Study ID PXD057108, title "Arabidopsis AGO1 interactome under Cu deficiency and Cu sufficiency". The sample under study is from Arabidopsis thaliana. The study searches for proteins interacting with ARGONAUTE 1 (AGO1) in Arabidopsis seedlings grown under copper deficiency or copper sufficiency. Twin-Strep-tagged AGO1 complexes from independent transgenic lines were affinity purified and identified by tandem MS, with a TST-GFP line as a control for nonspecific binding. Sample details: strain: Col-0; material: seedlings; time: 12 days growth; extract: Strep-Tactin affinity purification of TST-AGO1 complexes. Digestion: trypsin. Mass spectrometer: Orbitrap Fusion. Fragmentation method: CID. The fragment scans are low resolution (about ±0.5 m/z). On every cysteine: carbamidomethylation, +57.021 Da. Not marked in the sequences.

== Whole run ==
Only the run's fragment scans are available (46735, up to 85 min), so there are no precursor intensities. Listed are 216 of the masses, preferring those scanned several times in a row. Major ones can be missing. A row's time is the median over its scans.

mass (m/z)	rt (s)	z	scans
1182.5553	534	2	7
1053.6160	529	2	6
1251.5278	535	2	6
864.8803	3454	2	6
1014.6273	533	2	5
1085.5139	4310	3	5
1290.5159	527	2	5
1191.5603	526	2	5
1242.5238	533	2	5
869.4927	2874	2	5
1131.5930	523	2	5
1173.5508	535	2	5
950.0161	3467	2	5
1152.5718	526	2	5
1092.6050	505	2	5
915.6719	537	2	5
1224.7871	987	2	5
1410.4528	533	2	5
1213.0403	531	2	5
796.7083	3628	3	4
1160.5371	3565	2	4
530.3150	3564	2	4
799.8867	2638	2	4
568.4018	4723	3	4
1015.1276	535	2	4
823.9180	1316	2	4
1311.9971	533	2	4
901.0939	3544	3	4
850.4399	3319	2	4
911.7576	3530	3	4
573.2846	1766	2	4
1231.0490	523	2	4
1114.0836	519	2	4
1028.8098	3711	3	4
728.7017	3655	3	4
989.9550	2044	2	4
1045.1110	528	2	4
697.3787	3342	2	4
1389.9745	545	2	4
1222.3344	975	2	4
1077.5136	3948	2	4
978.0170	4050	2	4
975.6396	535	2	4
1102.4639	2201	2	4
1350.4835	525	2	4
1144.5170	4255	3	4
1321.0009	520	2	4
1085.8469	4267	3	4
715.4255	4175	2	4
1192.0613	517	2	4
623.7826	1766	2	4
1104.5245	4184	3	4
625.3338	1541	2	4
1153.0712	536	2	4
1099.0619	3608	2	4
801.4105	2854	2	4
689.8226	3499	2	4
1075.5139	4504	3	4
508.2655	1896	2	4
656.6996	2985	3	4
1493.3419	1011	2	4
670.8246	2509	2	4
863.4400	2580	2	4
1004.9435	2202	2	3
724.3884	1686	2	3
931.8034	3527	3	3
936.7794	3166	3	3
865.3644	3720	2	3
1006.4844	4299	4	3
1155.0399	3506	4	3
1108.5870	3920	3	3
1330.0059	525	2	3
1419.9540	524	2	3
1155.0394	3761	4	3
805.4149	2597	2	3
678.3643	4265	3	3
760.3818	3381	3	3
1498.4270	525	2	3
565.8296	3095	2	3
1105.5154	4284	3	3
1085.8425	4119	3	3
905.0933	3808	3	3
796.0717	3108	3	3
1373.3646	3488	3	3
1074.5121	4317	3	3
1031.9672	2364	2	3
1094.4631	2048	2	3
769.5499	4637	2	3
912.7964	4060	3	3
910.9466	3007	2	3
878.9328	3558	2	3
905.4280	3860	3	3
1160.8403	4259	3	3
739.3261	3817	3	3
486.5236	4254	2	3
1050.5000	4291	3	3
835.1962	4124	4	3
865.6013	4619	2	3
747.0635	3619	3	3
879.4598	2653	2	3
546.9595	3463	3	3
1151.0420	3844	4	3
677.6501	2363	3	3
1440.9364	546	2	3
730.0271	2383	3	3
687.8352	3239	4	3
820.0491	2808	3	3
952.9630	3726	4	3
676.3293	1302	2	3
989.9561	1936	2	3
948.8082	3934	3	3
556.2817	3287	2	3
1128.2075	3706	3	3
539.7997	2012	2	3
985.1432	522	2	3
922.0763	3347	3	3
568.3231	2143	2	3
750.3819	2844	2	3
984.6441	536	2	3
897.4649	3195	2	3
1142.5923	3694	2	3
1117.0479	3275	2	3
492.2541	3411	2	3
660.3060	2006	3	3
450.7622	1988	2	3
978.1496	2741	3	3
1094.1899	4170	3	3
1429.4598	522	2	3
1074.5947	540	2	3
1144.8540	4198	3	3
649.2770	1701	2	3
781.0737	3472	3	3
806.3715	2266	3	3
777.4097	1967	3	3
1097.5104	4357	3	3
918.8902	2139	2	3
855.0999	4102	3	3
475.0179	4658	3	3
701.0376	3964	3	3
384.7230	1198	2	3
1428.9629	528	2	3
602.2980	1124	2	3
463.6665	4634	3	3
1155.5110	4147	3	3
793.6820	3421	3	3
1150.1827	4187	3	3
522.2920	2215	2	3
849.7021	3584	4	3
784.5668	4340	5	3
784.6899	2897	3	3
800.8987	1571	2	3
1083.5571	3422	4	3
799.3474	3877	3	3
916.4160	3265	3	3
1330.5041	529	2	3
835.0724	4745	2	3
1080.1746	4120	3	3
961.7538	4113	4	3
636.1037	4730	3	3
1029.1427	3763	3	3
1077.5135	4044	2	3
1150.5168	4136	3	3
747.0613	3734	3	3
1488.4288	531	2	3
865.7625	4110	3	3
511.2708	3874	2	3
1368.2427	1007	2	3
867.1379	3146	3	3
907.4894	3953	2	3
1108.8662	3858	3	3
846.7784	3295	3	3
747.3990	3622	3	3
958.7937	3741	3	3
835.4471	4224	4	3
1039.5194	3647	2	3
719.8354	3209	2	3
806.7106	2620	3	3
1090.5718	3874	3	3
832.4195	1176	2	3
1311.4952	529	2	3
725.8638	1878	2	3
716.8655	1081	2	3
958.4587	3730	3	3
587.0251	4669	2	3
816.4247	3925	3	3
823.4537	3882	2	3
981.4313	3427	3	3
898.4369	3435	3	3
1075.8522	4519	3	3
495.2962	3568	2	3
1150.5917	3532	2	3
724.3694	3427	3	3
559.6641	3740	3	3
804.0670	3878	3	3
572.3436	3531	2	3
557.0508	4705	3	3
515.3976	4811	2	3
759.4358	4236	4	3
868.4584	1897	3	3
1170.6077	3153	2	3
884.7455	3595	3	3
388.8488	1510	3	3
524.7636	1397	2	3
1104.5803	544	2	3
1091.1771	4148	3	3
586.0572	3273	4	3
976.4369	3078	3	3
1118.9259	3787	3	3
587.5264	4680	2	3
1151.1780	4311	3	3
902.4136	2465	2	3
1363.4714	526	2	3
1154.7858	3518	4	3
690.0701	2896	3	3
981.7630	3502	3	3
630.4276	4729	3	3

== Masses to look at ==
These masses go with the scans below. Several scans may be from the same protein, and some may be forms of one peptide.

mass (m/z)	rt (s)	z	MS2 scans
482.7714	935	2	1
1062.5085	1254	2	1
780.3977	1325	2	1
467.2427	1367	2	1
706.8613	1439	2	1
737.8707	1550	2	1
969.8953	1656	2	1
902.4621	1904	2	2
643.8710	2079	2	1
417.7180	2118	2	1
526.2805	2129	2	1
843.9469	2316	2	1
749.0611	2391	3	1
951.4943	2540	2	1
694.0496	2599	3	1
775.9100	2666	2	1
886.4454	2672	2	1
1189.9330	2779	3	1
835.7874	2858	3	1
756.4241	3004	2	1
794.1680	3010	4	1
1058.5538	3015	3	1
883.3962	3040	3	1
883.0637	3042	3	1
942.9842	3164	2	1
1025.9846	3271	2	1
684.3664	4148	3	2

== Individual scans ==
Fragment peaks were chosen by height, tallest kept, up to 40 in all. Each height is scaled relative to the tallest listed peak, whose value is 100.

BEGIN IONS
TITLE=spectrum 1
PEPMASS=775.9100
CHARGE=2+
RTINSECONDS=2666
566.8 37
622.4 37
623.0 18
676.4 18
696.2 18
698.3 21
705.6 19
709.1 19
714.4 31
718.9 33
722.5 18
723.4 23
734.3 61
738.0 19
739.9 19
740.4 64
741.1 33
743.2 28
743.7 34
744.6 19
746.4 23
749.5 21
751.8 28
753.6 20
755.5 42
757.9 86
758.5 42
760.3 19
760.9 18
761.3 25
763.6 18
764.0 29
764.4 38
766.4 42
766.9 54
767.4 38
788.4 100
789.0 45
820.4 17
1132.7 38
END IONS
ID: SSDEPSKLIFTAAGK
Confidence in the match: 60%
Competing matches: other 40%
From: E3 ubiquitin-protein ligase UPL3 (UPL3, Q6WWW4), if the peptide is right
Ion assignments: 566.8 [y11^2], 766.9 [p-H2O^2], 820.4 [y8], 1132.7 [y11]

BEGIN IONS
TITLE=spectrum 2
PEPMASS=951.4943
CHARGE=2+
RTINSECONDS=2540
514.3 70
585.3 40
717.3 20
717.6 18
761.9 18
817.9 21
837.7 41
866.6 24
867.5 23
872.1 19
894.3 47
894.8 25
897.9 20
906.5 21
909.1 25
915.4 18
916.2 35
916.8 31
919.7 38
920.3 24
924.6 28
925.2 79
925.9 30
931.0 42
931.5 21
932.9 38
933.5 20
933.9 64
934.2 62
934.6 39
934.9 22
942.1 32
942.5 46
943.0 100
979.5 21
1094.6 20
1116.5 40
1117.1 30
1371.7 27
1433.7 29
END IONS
ID: QAAVVHSDDLPALAPQNR
Confidence in the match: 90%
From: NO-associated protein 1, chloroplastic/mitochondrial (NOA1, Q66GP9)
Ion assignments: 514.3 [y4], 585.3 [y5], 717.3 [y13^2], 866.6 [y8], 906.5 [b9-NH3], 942.5 [p-H2O^2], 979.5 [y9], 1094.6 [y10], 1371.7 [b14-NH3], 1433.7 [y13]

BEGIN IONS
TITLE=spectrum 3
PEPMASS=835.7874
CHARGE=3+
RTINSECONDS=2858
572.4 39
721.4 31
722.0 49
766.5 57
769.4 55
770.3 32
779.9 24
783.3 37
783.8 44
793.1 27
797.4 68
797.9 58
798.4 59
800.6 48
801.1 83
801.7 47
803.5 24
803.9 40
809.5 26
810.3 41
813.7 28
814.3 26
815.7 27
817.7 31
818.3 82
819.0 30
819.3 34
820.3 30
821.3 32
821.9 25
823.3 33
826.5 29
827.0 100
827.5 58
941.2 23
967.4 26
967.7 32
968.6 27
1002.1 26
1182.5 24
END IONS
ID: ARVEQLDELQKQVGLPQPQAEK as its M+1 isotope
Confidence in the match: 35%
Competing matches: ARVEQLDELQKQVGLPQ[Deamidated]PQAEK 10%; other 55%
The extra dalton could be deamidation or an isotope peak.
From: Protein TIC110, chloroplastic (TIC110, Q8LPR9), if the peptide is right
Ion assignments (top candidate): 572.4 [y5], 769.4 [b13^2], 797.4 [y7], 797.9 [b14^2], 967.4 [y9 or b17^2], 1182.5 [b10]

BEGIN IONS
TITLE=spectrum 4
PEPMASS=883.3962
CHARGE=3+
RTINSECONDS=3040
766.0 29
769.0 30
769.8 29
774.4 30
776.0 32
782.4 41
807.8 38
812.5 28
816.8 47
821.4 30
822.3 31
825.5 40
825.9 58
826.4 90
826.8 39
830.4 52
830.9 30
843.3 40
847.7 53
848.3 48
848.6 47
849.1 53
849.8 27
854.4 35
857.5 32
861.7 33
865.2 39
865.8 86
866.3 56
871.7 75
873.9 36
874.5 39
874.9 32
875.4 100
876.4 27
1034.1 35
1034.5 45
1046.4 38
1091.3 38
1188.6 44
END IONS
ID: no peptide assigned

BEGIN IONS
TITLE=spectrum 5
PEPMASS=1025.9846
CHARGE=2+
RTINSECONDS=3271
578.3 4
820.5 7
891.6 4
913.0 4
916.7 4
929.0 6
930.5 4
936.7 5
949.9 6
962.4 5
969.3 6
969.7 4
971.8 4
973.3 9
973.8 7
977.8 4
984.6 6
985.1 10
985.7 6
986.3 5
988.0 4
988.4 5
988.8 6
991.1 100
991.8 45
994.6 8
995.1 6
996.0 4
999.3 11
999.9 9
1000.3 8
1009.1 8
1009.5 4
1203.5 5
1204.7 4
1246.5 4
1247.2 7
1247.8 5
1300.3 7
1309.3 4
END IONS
ID: SAIESSGGDENLALEKLCSA
Confidence in the match: 60%
Competing matches: other 40%
From: Ubiquitin-conjugating enzyme E2 27 (UBC27, Q9FI61), if the peptide is right
Ion assignments: 578.3 [y5], 820.5 [y7], 891.6 [y8], 1247.8 [y11]

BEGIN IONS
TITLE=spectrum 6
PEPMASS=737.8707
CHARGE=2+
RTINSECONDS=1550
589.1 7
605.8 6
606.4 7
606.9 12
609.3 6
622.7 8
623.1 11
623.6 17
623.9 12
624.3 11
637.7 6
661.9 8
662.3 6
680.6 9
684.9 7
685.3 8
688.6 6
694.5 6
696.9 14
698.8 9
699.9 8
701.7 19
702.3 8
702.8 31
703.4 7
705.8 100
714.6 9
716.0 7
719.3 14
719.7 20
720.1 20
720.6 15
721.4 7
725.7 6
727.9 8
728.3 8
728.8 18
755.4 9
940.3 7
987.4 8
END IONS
ID: TM[Oxidation]AERDPVAAAAQK
Confidence in the match: 60%
Competing matches: other 40%
From: NO-associated protein 1, chloroplastic/mitochondrial (NOA1, Q66GP9), if the peptide is right
Ion assignments: 702.3 [b6-H2O], 720.1 [b6], 728.8 [p-H2O^2], 755.4 [y8], 987.4 [b9]

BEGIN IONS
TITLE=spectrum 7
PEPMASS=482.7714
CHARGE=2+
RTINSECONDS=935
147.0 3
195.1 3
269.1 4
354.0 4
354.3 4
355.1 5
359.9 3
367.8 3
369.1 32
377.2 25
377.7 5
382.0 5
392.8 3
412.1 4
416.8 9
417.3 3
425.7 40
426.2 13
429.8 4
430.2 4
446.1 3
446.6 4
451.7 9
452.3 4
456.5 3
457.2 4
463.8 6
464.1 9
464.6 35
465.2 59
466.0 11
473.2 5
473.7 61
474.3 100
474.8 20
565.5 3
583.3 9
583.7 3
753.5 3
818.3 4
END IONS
ID: NPGIHGNKK
Confidence in the match: 99%
From: Protein TIC110, chloroplastic (TIC110, Q8LPR9)
Ion assignments: 147.0 [y1], 195.1 [b2-NH3], 269.1 [b3], 377.2 [y7^2], 382.0 [b4], 425.7 [y8^2], 446.1 [y4], 473.7 [p-H2O^2], 583.3 [y5], 753.5 [y7], 818.3 [b8]

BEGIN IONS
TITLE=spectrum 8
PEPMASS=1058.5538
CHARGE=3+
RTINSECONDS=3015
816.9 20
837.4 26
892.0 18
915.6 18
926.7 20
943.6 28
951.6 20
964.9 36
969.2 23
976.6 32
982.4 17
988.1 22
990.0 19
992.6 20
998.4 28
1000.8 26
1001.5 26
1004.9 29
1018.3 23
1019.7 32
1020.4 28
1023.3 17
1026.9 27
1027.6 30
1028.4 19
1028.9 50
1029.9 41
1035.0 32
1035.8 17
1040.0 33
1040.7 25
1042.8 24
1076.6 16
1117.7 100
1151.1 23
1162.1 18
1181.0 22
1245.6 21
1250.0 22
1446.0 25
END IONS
ID: AGSSTEQDDKGKGSPVEGVVQPGALVTLPPPR
Confidence in the match: 90%
From: Nuclear pore complex protein NUP35 (NUP35, O04326)
Ion assignments: 837.4 [b17^2], 915.6 [b19^2], 964.9 [b20^2], 1000.8 [b31^3], 1001.5 [b10-H2O], 1019.7 [b10], 1028.9 [b21^2], 1035.0 [y31^3], 1076.6 [b11], 1117.7 [y11]

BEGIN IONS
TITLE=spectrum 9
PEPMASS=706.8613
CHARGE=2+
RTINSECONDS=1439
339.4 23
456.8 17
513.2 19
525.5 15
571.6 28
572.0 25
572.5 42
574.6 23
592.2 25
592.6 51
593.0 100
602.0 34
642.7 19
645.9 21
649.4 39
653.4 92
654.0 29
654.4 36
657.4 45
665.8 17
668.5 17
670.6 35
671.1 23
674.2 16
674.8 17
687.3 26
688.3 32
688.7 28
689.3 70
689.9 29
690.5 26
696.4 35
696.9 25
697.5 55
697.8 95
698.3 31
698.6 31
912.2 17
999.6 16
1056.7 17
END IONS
ID: KLDGSPNTSGPPSR
Confidence in the match: 90%
From: Uncharacterized protein F14P22.230 (F14P22.230, Q9M2F3)
Ion assignments: 456.8 [y9^2], 513.2 [y5], 642.7 [y13^2], 697.8 [p-H2O^2], 912.2 [y9], 999.6 [y10], 1056.7 [y11]

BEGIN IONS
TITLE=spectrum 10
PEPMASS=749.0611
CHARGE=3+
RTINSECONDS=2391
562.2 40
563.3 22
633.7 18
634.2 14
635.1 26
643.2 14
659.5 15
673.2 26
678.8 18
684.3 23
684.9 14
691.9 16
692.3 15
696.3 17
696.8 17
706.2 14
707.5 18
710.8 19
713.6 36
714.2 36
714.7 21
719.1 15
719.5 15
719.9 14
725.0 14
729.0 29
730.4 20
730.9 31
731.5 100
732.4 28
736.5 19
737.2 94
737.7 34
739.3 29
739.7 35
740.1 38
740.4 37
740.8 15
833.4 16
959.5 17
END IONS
ID: IVQTLETKSPVTSAEVSQDGR
Confidence in the match: 60%
Competing matches: other 40%
From: Serine-threonine kinase receptor-associated protein (At1g52730, Q9SSS7), if the peptide is right
Ion assignments: 562.2 [y5], 684.3 [b6], 730.9 [y14^2]

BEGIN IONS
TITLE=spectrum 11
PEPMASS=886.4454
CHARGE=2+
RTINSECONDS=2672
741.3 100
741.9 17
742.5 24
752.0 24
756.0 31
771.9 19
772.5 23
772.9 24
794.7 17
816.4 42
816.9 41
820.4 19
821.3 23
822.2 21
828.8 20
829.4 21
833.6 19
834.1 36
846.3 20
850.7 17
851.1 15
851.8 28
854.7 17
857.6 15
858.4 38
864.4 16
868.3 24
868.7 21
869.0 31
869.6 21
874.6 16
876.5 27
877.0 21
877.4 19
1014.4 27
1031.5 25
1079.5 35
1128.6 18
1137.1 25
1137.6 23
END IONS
ID: LNNQGFM[Oxidation]PLPPPSSTR
Confidence in the match: 90%
From: Nuclear pore complex protein NUP35 (NUP35, O04326)
Ion assignments: 741.3 [y7], 821.3 [b7], 1014.4 [b9-NH3], 1031.5 [b9], 1128.6 [b10]

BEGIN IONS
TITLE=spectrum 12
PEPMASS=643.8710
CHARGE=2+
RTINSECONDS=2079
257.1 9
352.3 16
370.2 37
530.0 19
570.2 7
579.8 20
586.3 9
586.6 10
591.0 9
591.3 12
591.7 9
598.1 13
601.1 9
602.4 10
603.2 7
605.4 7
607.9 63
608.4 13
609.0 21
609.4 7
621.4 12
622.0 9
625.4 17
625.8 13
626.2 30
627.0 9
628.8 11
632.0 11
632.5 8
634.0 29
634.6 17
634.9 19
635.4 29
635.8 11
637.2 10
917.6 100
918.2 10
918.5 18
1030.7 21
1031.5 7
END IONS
ID: AGKLPGDTTSVLK
Confidence in the match: 90%
From: Homeobox protein knotted-1-like 3 (KNAT3, P48000) (or a close relative)
Ion assignments: 257.1 [b3], 352.3 [b4-H2O], 370.2 [b4], 579.8 [y11^2], 608.4 [y12^2], 621.4 [b7-H2O], 917.6 [y9], 1030.7 [y10]

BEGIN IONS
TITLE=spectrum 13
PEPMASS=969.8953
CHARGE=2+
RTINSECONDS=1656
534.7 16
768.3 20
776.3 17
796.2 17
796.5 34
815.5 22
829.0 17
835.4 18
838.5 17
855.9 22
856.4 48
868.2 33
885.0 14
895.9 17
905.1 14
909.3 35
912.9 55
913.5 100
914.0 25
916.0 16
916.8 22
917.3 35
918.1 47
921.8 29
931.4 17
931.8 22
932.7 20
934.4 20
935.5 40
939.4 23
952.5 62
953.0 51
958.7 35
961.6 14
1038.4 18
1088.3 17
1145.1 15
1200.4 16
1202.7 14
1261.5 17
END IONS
ID: none found

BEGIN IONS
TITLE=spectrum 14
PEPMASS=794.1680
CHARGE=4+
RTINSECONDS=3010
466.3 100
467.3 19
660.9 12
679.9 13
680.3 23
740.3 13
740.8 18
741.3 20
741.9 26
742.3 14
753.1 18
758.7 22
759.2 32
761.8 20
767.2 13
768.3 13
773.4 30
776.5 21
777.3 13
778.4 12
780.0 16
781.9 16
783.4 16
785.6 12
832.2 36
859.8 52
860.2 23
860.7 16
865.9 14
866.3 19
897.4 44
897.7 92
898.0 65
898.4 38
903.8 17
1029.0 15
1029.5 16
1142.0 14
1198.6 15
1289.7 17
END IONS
ID: AGSSTEQDDKGKGSPVEGVVQPGALVTLPPPR
Confidence in the match: 60%
Competing matches: other 40%
From: Nuclear pore complex protein NUP35 (NUP35, O04326), if the peptide is right
Ion assignments: 466.3 [y4], 467.3 [y4 isotope], 680.3 [y6], 759.2 [b8-NH3], 832.2 [b26^3], 865.9 [b18^2 or b27^3], 903.8 [b28^3], 1029.0 [b21^2], 1142.0 [b24^2 or y23^2]

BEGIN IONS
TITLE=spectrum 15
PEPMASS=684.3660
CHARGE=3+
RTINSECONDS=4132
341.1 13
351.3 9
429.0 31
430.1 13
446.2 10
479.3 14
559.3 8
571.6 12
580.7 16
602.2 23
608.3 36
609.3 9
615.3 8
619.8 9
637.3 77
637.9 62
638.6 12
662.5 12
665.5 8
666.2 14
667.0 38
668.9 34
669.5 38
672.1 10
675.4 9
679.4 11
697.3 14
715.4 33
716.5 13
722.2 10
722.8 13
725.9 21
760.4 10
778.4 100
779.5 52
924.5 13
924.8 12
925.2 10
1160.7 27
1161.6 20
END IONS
ID: no peptide assigned

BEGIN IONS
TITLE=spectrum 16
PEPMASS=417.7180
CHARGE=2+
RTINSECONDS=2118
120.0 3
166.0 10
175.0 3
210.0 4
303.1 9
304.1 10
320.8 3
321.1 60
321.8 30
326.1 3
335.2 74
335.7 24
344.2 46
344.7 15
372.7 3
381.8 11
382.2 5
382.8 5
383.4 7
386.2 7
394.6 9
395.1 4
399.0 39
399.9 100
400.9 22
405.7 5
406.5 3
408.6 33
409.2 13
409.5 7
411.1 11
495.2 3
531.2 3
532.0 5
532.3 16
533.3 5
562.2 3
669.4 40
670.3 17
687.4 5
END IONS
ID: none found

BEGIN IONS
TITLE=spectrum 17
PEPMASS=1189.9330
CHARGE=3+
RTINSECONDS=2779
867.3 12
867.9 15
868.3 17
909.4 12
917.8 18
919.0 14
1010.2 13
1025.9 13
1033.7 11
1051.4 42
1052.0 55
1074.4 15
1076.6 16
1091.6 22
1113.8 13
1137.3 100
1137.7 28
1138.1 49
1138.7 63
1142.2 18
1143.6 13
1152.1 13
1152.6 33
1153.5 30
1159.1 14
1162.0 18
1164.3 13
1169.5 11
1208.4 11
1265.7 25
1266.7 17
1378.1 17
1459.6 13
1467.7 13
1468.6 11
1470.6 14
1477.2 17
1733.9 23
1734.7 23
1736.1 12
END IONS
ID: SESALKPAAPIGNTEPGTLPSGAGVSSPSSSTPASTTR
Confidence in the match: 60%
Competing matches: other 40%
From: E3 ubiquitin-protein ligase UPL3 (UPL3, Q6WWW4), if the peptide is right
Ion assignments: 867.9 [y19^2], 1010.2 [b21^2], 1051.4 [y23^2], 1074.4 [b23^2 or y11-NH3], 1091.6 [y11], 1152.6 [b25^2], 1265.7 [y13], 1266.7 [y13 isotope], 1477.2 [y32^2], 1733.9 [y19]

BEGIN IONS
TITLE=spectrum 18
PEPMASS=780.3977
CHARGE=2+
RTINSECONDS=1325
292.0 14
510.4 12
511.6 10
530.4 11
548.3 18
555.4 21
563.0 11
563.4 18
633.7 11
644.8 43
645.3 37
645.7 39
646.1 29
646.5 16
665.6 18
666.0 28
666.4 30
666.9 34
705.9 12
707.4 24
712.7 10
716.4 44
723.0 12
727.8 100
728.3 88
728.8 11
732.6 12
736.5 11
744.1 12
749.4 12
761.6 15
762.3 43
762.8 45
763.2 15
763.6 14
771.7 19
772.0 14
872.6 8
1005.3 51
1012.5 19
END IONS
ID: KLGGAKPNMDENASK
Confidence in the match: 90%
From: Inner membrane protein ALBINO3, chloroplastic (ALB3, Q8LBP4)
Ion assignments: 548.3 [y5], 555.4 [b6], 707.4 [b14^2 or y14-H2O^2], 716.4 [y14^2], 749.4 [b8-NH3], 771.7 [p-H2O^2], 1005.3 [y9], 1012.5 [b10]

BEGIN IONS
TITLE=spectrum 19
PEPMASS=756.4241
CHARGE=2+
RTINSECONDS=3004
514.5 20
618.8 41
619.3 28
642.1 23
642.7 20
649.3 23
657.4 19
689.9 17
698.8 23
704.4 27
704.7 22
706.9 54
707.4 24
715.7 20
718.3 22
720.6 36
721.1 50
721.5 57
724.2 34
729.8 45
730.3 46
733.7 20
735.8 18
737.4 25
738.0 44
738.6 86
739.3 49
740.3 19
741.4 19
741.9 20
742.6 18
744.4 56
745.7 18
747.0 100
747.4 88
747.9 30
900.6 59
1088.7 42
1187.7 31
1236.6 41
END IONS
ID: no reliable match

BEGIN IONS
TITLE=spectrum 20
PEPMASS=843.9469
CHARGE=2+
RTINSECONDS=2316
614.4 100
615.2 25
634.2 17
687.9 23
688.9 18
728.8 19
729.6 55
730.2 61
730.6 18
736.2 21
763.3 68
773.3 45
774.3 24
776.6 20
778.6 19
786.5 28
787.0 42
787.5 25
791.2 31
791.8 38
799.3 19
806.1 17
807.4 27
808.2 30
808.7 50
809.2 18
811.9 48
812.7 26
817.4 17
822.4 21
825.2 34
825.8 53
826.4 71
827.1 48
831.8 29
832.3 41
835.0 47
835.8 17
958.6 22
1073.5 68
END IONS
ID: GGITECLKVDPDKVR
Confidence in the match: 90%
From: Phosphoinositide phospholipase C 2 (PLC2, Q39033) (or a close relative)
Ion assignments: 614.4 [y5], 615.2 [y5 isotope], 729.6 [y6], 787.0 [y13^2], 835.0 [p-H2O^2], 958.6 [b9], 1073.5 [b10]

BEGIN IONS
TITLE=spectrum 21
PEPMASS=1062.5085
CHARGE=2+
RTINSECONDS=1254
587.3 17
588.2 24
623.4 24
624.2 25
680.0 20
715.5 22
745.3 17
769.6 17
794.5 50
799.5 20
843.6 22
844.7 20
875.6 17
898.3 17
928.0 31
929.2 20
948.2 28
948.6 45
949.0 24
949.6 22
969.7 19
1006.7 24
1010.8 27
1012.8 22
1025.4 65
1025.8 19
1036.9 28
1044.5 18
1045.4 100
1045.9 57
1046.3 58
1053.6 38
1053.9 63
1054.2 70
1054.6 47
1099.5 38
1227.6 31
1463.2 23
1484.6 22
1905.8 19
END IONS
ID: QQQQQQQQQQQQHQFR
Confidence in the match: 90%
From: Zinc finger CCCH domain-containing protein 30 (At2g41900, P93755)
Ion assignments: 587.3 [y4], 623.4 [b5-H2O], 624.2 [b5-NH3], 715.5 [y5], 769.6 [b6], 843.6 [y6], 1025.4 [b8], 1053.9 [p-H2O^2], 1099.5 [y8], 1227.6 [y9]

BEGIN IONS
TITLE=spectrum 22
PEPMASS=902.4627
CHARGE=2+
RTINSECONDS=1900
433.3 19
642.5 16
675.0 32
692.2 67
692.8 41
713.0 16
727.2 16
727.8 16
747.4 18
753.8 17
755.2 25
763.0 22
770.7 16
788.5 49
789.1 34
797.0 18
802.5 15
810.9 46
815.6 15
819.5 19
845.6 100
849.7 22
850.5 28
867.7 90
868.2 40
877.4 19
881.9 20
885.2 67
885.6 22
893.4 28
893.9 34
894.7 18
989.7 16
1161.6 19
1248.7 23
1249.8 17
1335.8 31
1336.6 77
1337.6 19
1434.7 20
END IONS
ID: LANAVSSGDLEAQDSKAK
Confidence in the match: 99%
From: Protein TIC110, chloroplastic (TIC110, Q8LPR9)
Ion assignments: 433.3 [y4], 747.4 [y7], 753.8 [y15^2], 815.6 [b9], 893.9 [p-H2O^2], 989.7 [y9], 1161.6 [y11], 1248.7 [y12], 1249.8 [y12 isotope], 1335.8 [y13], 1434.7 [y14]

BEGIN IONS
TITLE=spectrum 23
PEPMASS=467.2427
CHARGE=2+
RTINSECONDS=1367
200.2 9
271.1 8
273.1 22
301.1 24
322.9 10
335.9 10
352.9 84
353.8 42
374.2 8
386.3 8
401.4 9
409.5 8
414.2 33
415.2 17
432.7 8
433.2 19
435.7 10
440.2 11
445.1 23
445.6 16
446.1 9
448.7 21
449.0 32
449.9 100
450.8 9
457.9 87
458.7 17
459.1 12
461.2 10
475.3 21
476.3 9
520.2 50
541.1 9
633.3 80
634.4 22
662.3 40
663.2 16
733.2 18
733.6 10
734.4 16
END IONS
ID: SGGVISSNGR
Confidence in the match: 90%
From: Probable protein phosphatase 2C 8 (At1g18030, Q9LMT1)
Ion assignments: 273.1 [a4], 301.1 [b4], 414.2 [b5], 433.2 [y4], 457.9 [p-H2O^2], 520.2 [y5], 633.3 [y6], 634.4 [y6 isotope]

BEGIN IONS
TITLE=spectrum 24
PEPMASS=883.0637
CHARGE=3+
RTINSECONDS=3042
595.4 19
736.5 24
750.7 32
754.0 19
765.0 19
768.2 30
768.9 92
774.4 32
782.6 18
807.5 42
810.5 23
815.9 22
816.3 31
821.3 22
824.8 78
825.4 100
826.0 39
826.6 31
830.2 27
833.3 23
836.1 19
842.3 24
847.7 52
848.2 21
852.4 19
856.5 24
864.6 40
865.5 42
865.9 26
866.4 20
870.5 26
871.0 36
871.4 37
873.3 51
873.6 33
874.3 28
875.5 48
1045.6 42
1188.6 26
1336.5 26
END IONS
ID: STDFQERESYDMLGITYDSHPR
Confidence in the match: 90%
From: NAD(P)H-quinone oxidoreductase subunit J, chloroplastic (ndhJ, P56754)
Ion assignments: 595.4 [y15^3], 736.5 [b12-H2O^2], 774.4 [y6], 821.3 [b14-H2O^2], 825.4 [b21^3], 864.6 [b7], 875.5 [y7], 1045.6 [y9], 1188.6 [b20^2]

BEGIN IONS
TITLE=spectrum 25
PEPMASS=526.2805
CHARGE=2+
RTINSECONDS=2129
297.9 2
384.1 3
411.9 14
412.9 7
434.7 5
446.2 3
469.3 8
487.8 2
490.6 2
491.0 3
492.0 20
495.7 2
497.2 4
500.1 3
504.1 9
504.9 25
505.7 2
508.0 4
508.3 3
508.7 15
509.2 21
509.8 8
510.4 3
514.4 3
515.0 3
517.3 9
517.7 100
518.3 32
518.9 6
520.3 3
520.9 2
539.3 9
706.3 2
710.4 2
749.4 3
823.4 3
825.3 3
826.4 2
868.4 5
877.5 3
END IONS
ID: none found

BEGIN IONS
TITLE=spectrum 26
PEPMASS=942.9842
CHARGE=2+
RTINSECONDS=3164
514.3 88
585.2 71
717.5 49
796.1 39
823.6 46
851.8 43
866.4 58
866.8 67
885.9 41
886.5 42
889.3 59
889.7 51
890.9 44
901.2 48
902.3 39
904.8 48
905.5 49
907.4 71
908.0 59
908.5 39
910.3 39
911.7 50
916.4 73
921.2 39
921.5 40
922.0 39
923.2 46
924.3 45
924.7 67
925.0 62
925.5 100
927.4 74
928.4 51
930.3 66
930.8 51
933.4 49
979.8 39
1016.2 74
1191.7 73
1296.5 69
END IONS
Relative to scan 2, the neutral mass is about 17.02 Da lighter. Recurring here: that scan's y4, y5, y8 and y13^2.
ID: [Gln->pyro-Glu]-QAAVVHSDDLPALAPQNR
Confidence in the match: 90%
From: NO-associated protein 1, chloroplastic/mitochondrial (NOA1, Q66GP9)
Ion assignments: 514.3 [y4], 585.2 [y5], 717.5 [y13^2], 851.8 [y16^2], 866.4 [y8], 1296.5 [y12]

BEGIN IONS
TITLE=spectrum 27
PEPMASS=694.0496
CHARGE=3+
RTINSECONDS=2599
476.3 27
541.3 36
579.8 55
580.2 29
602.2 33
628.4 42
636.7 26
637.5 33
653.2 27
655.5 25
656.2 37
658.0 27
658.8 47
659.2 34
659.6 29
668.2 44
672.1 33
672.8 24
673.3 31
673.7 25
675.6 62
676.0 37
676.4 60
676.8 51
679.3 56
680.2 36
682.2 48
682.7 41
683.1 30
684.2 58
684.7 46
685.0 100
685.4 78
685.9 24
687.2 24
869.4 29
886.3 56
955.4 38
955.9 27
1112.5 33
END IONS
ID: KINKGSNIIILDSYTDSAK
Confidence in the match: 90%
From: Calcium sensing receptor, chloroplastic (CAS, Q9FN48)
Ion assignments: 541.3 [b5 or b10^2], 628.4 [b6], 655.5 [b12^2], 684.2 [y6], 869.4 [y8-NH3], 886.3 [y8], 1112.5 [y10]

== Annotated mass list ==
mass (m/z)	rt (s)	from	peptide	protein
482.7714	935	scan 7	NPGIHGNKK	TIC110
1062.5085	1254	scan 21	QQQQQQQQQQQQHQFR	At2g41900
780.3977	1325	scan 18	KLGGAKPNMDENASK	ALB3
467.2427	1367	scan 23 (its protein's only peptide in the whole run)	SGGVISSNGR	At1g18030 (rests on one peptide)
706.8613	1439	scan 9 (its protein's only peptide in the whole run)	KLDGSPNTSGPPSR	F14P22.230 (rests on one peptide)
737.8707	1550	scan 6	TM[Oxidation]AERDPVAAAAQK (uncertain)	NOA1, if the peptide is right
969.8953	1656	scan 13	unassigned	-
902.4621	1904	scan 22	LANAVSSGDLEAQDSKAK	TIC110
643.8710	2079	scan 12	AGKLPGDTTSVLK	KNAT3 (or a close relative)
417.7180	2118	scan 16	unassigned	-
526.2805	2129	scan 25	unassigned	-
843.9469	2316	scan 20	GGITECLKVDPDKVR	PLC2 (or a close relative)
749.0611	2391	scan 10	IVQTLETKSPVTSAEVSQDGR (uncertain)	Serine-threonine kinase receptor-associated protein (Q9SSS7), if the peptide is right
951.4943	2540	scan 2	QAAVVHSDDLPALAPQNR	NOA1
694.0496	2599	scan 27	KINKGSNIIILDSYTDSAK	CAS
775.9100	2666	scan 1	SSDEPSKLIFTAAGK (uncertain)	UPL3, if the peptide is right
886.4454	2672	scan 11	LNNQGFM[Oxidation]PLPPPSSTR	NUP35
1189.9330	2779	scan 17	SESALKPAAPIGNTEPGTLPSGAGVSSPSSSTPASTTR (uncertain)	UPL3, if the peptide is right
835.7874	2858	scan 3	ARVEQLDELQKQVGLPQPQAEK as its M+1 isotope (only a guess)	TIC110, if the peptide is right
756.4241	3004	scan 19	unassigned	-
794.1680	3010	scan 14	AGSSTEQDDKGKGSPVEGVVQPGALVTLPPPR (uncertain)	NUP35, if the peptide is right
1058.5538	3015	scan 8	AGSSTEQDDKGKGSPVEGVVQPGALVTLPPPR	NUP35
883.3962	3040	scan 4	unassigned	-
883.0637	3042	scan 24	STDFQERESYDMLGITYDSHPR	ndhJ
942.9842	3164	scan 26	[Gln->pyro-Glu]-QAAVVHSDDLPALAPQNR	NOA1
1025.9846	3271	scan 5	SAIESSGGDENLALEKLCSA (uncertain)	UBC27, if the peptide is right
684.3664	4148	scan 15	unassigned	-

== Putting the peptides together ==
- Scans 7 and 22: 2 peptides of Protein TIC110, chloroplastic (TIC110, Q8LPR9). These scans cover residues 67-75 and 478-495 of its 1016 residues. Scan 3 may belong here too.
- Scans 8 and 11: 2 peptides of Nuclear pore complex protein NUP35 (NUP35, O04326). These scans cover residues 135-166 and 269-284 of its 329 residues. Scan 14 may belong here too.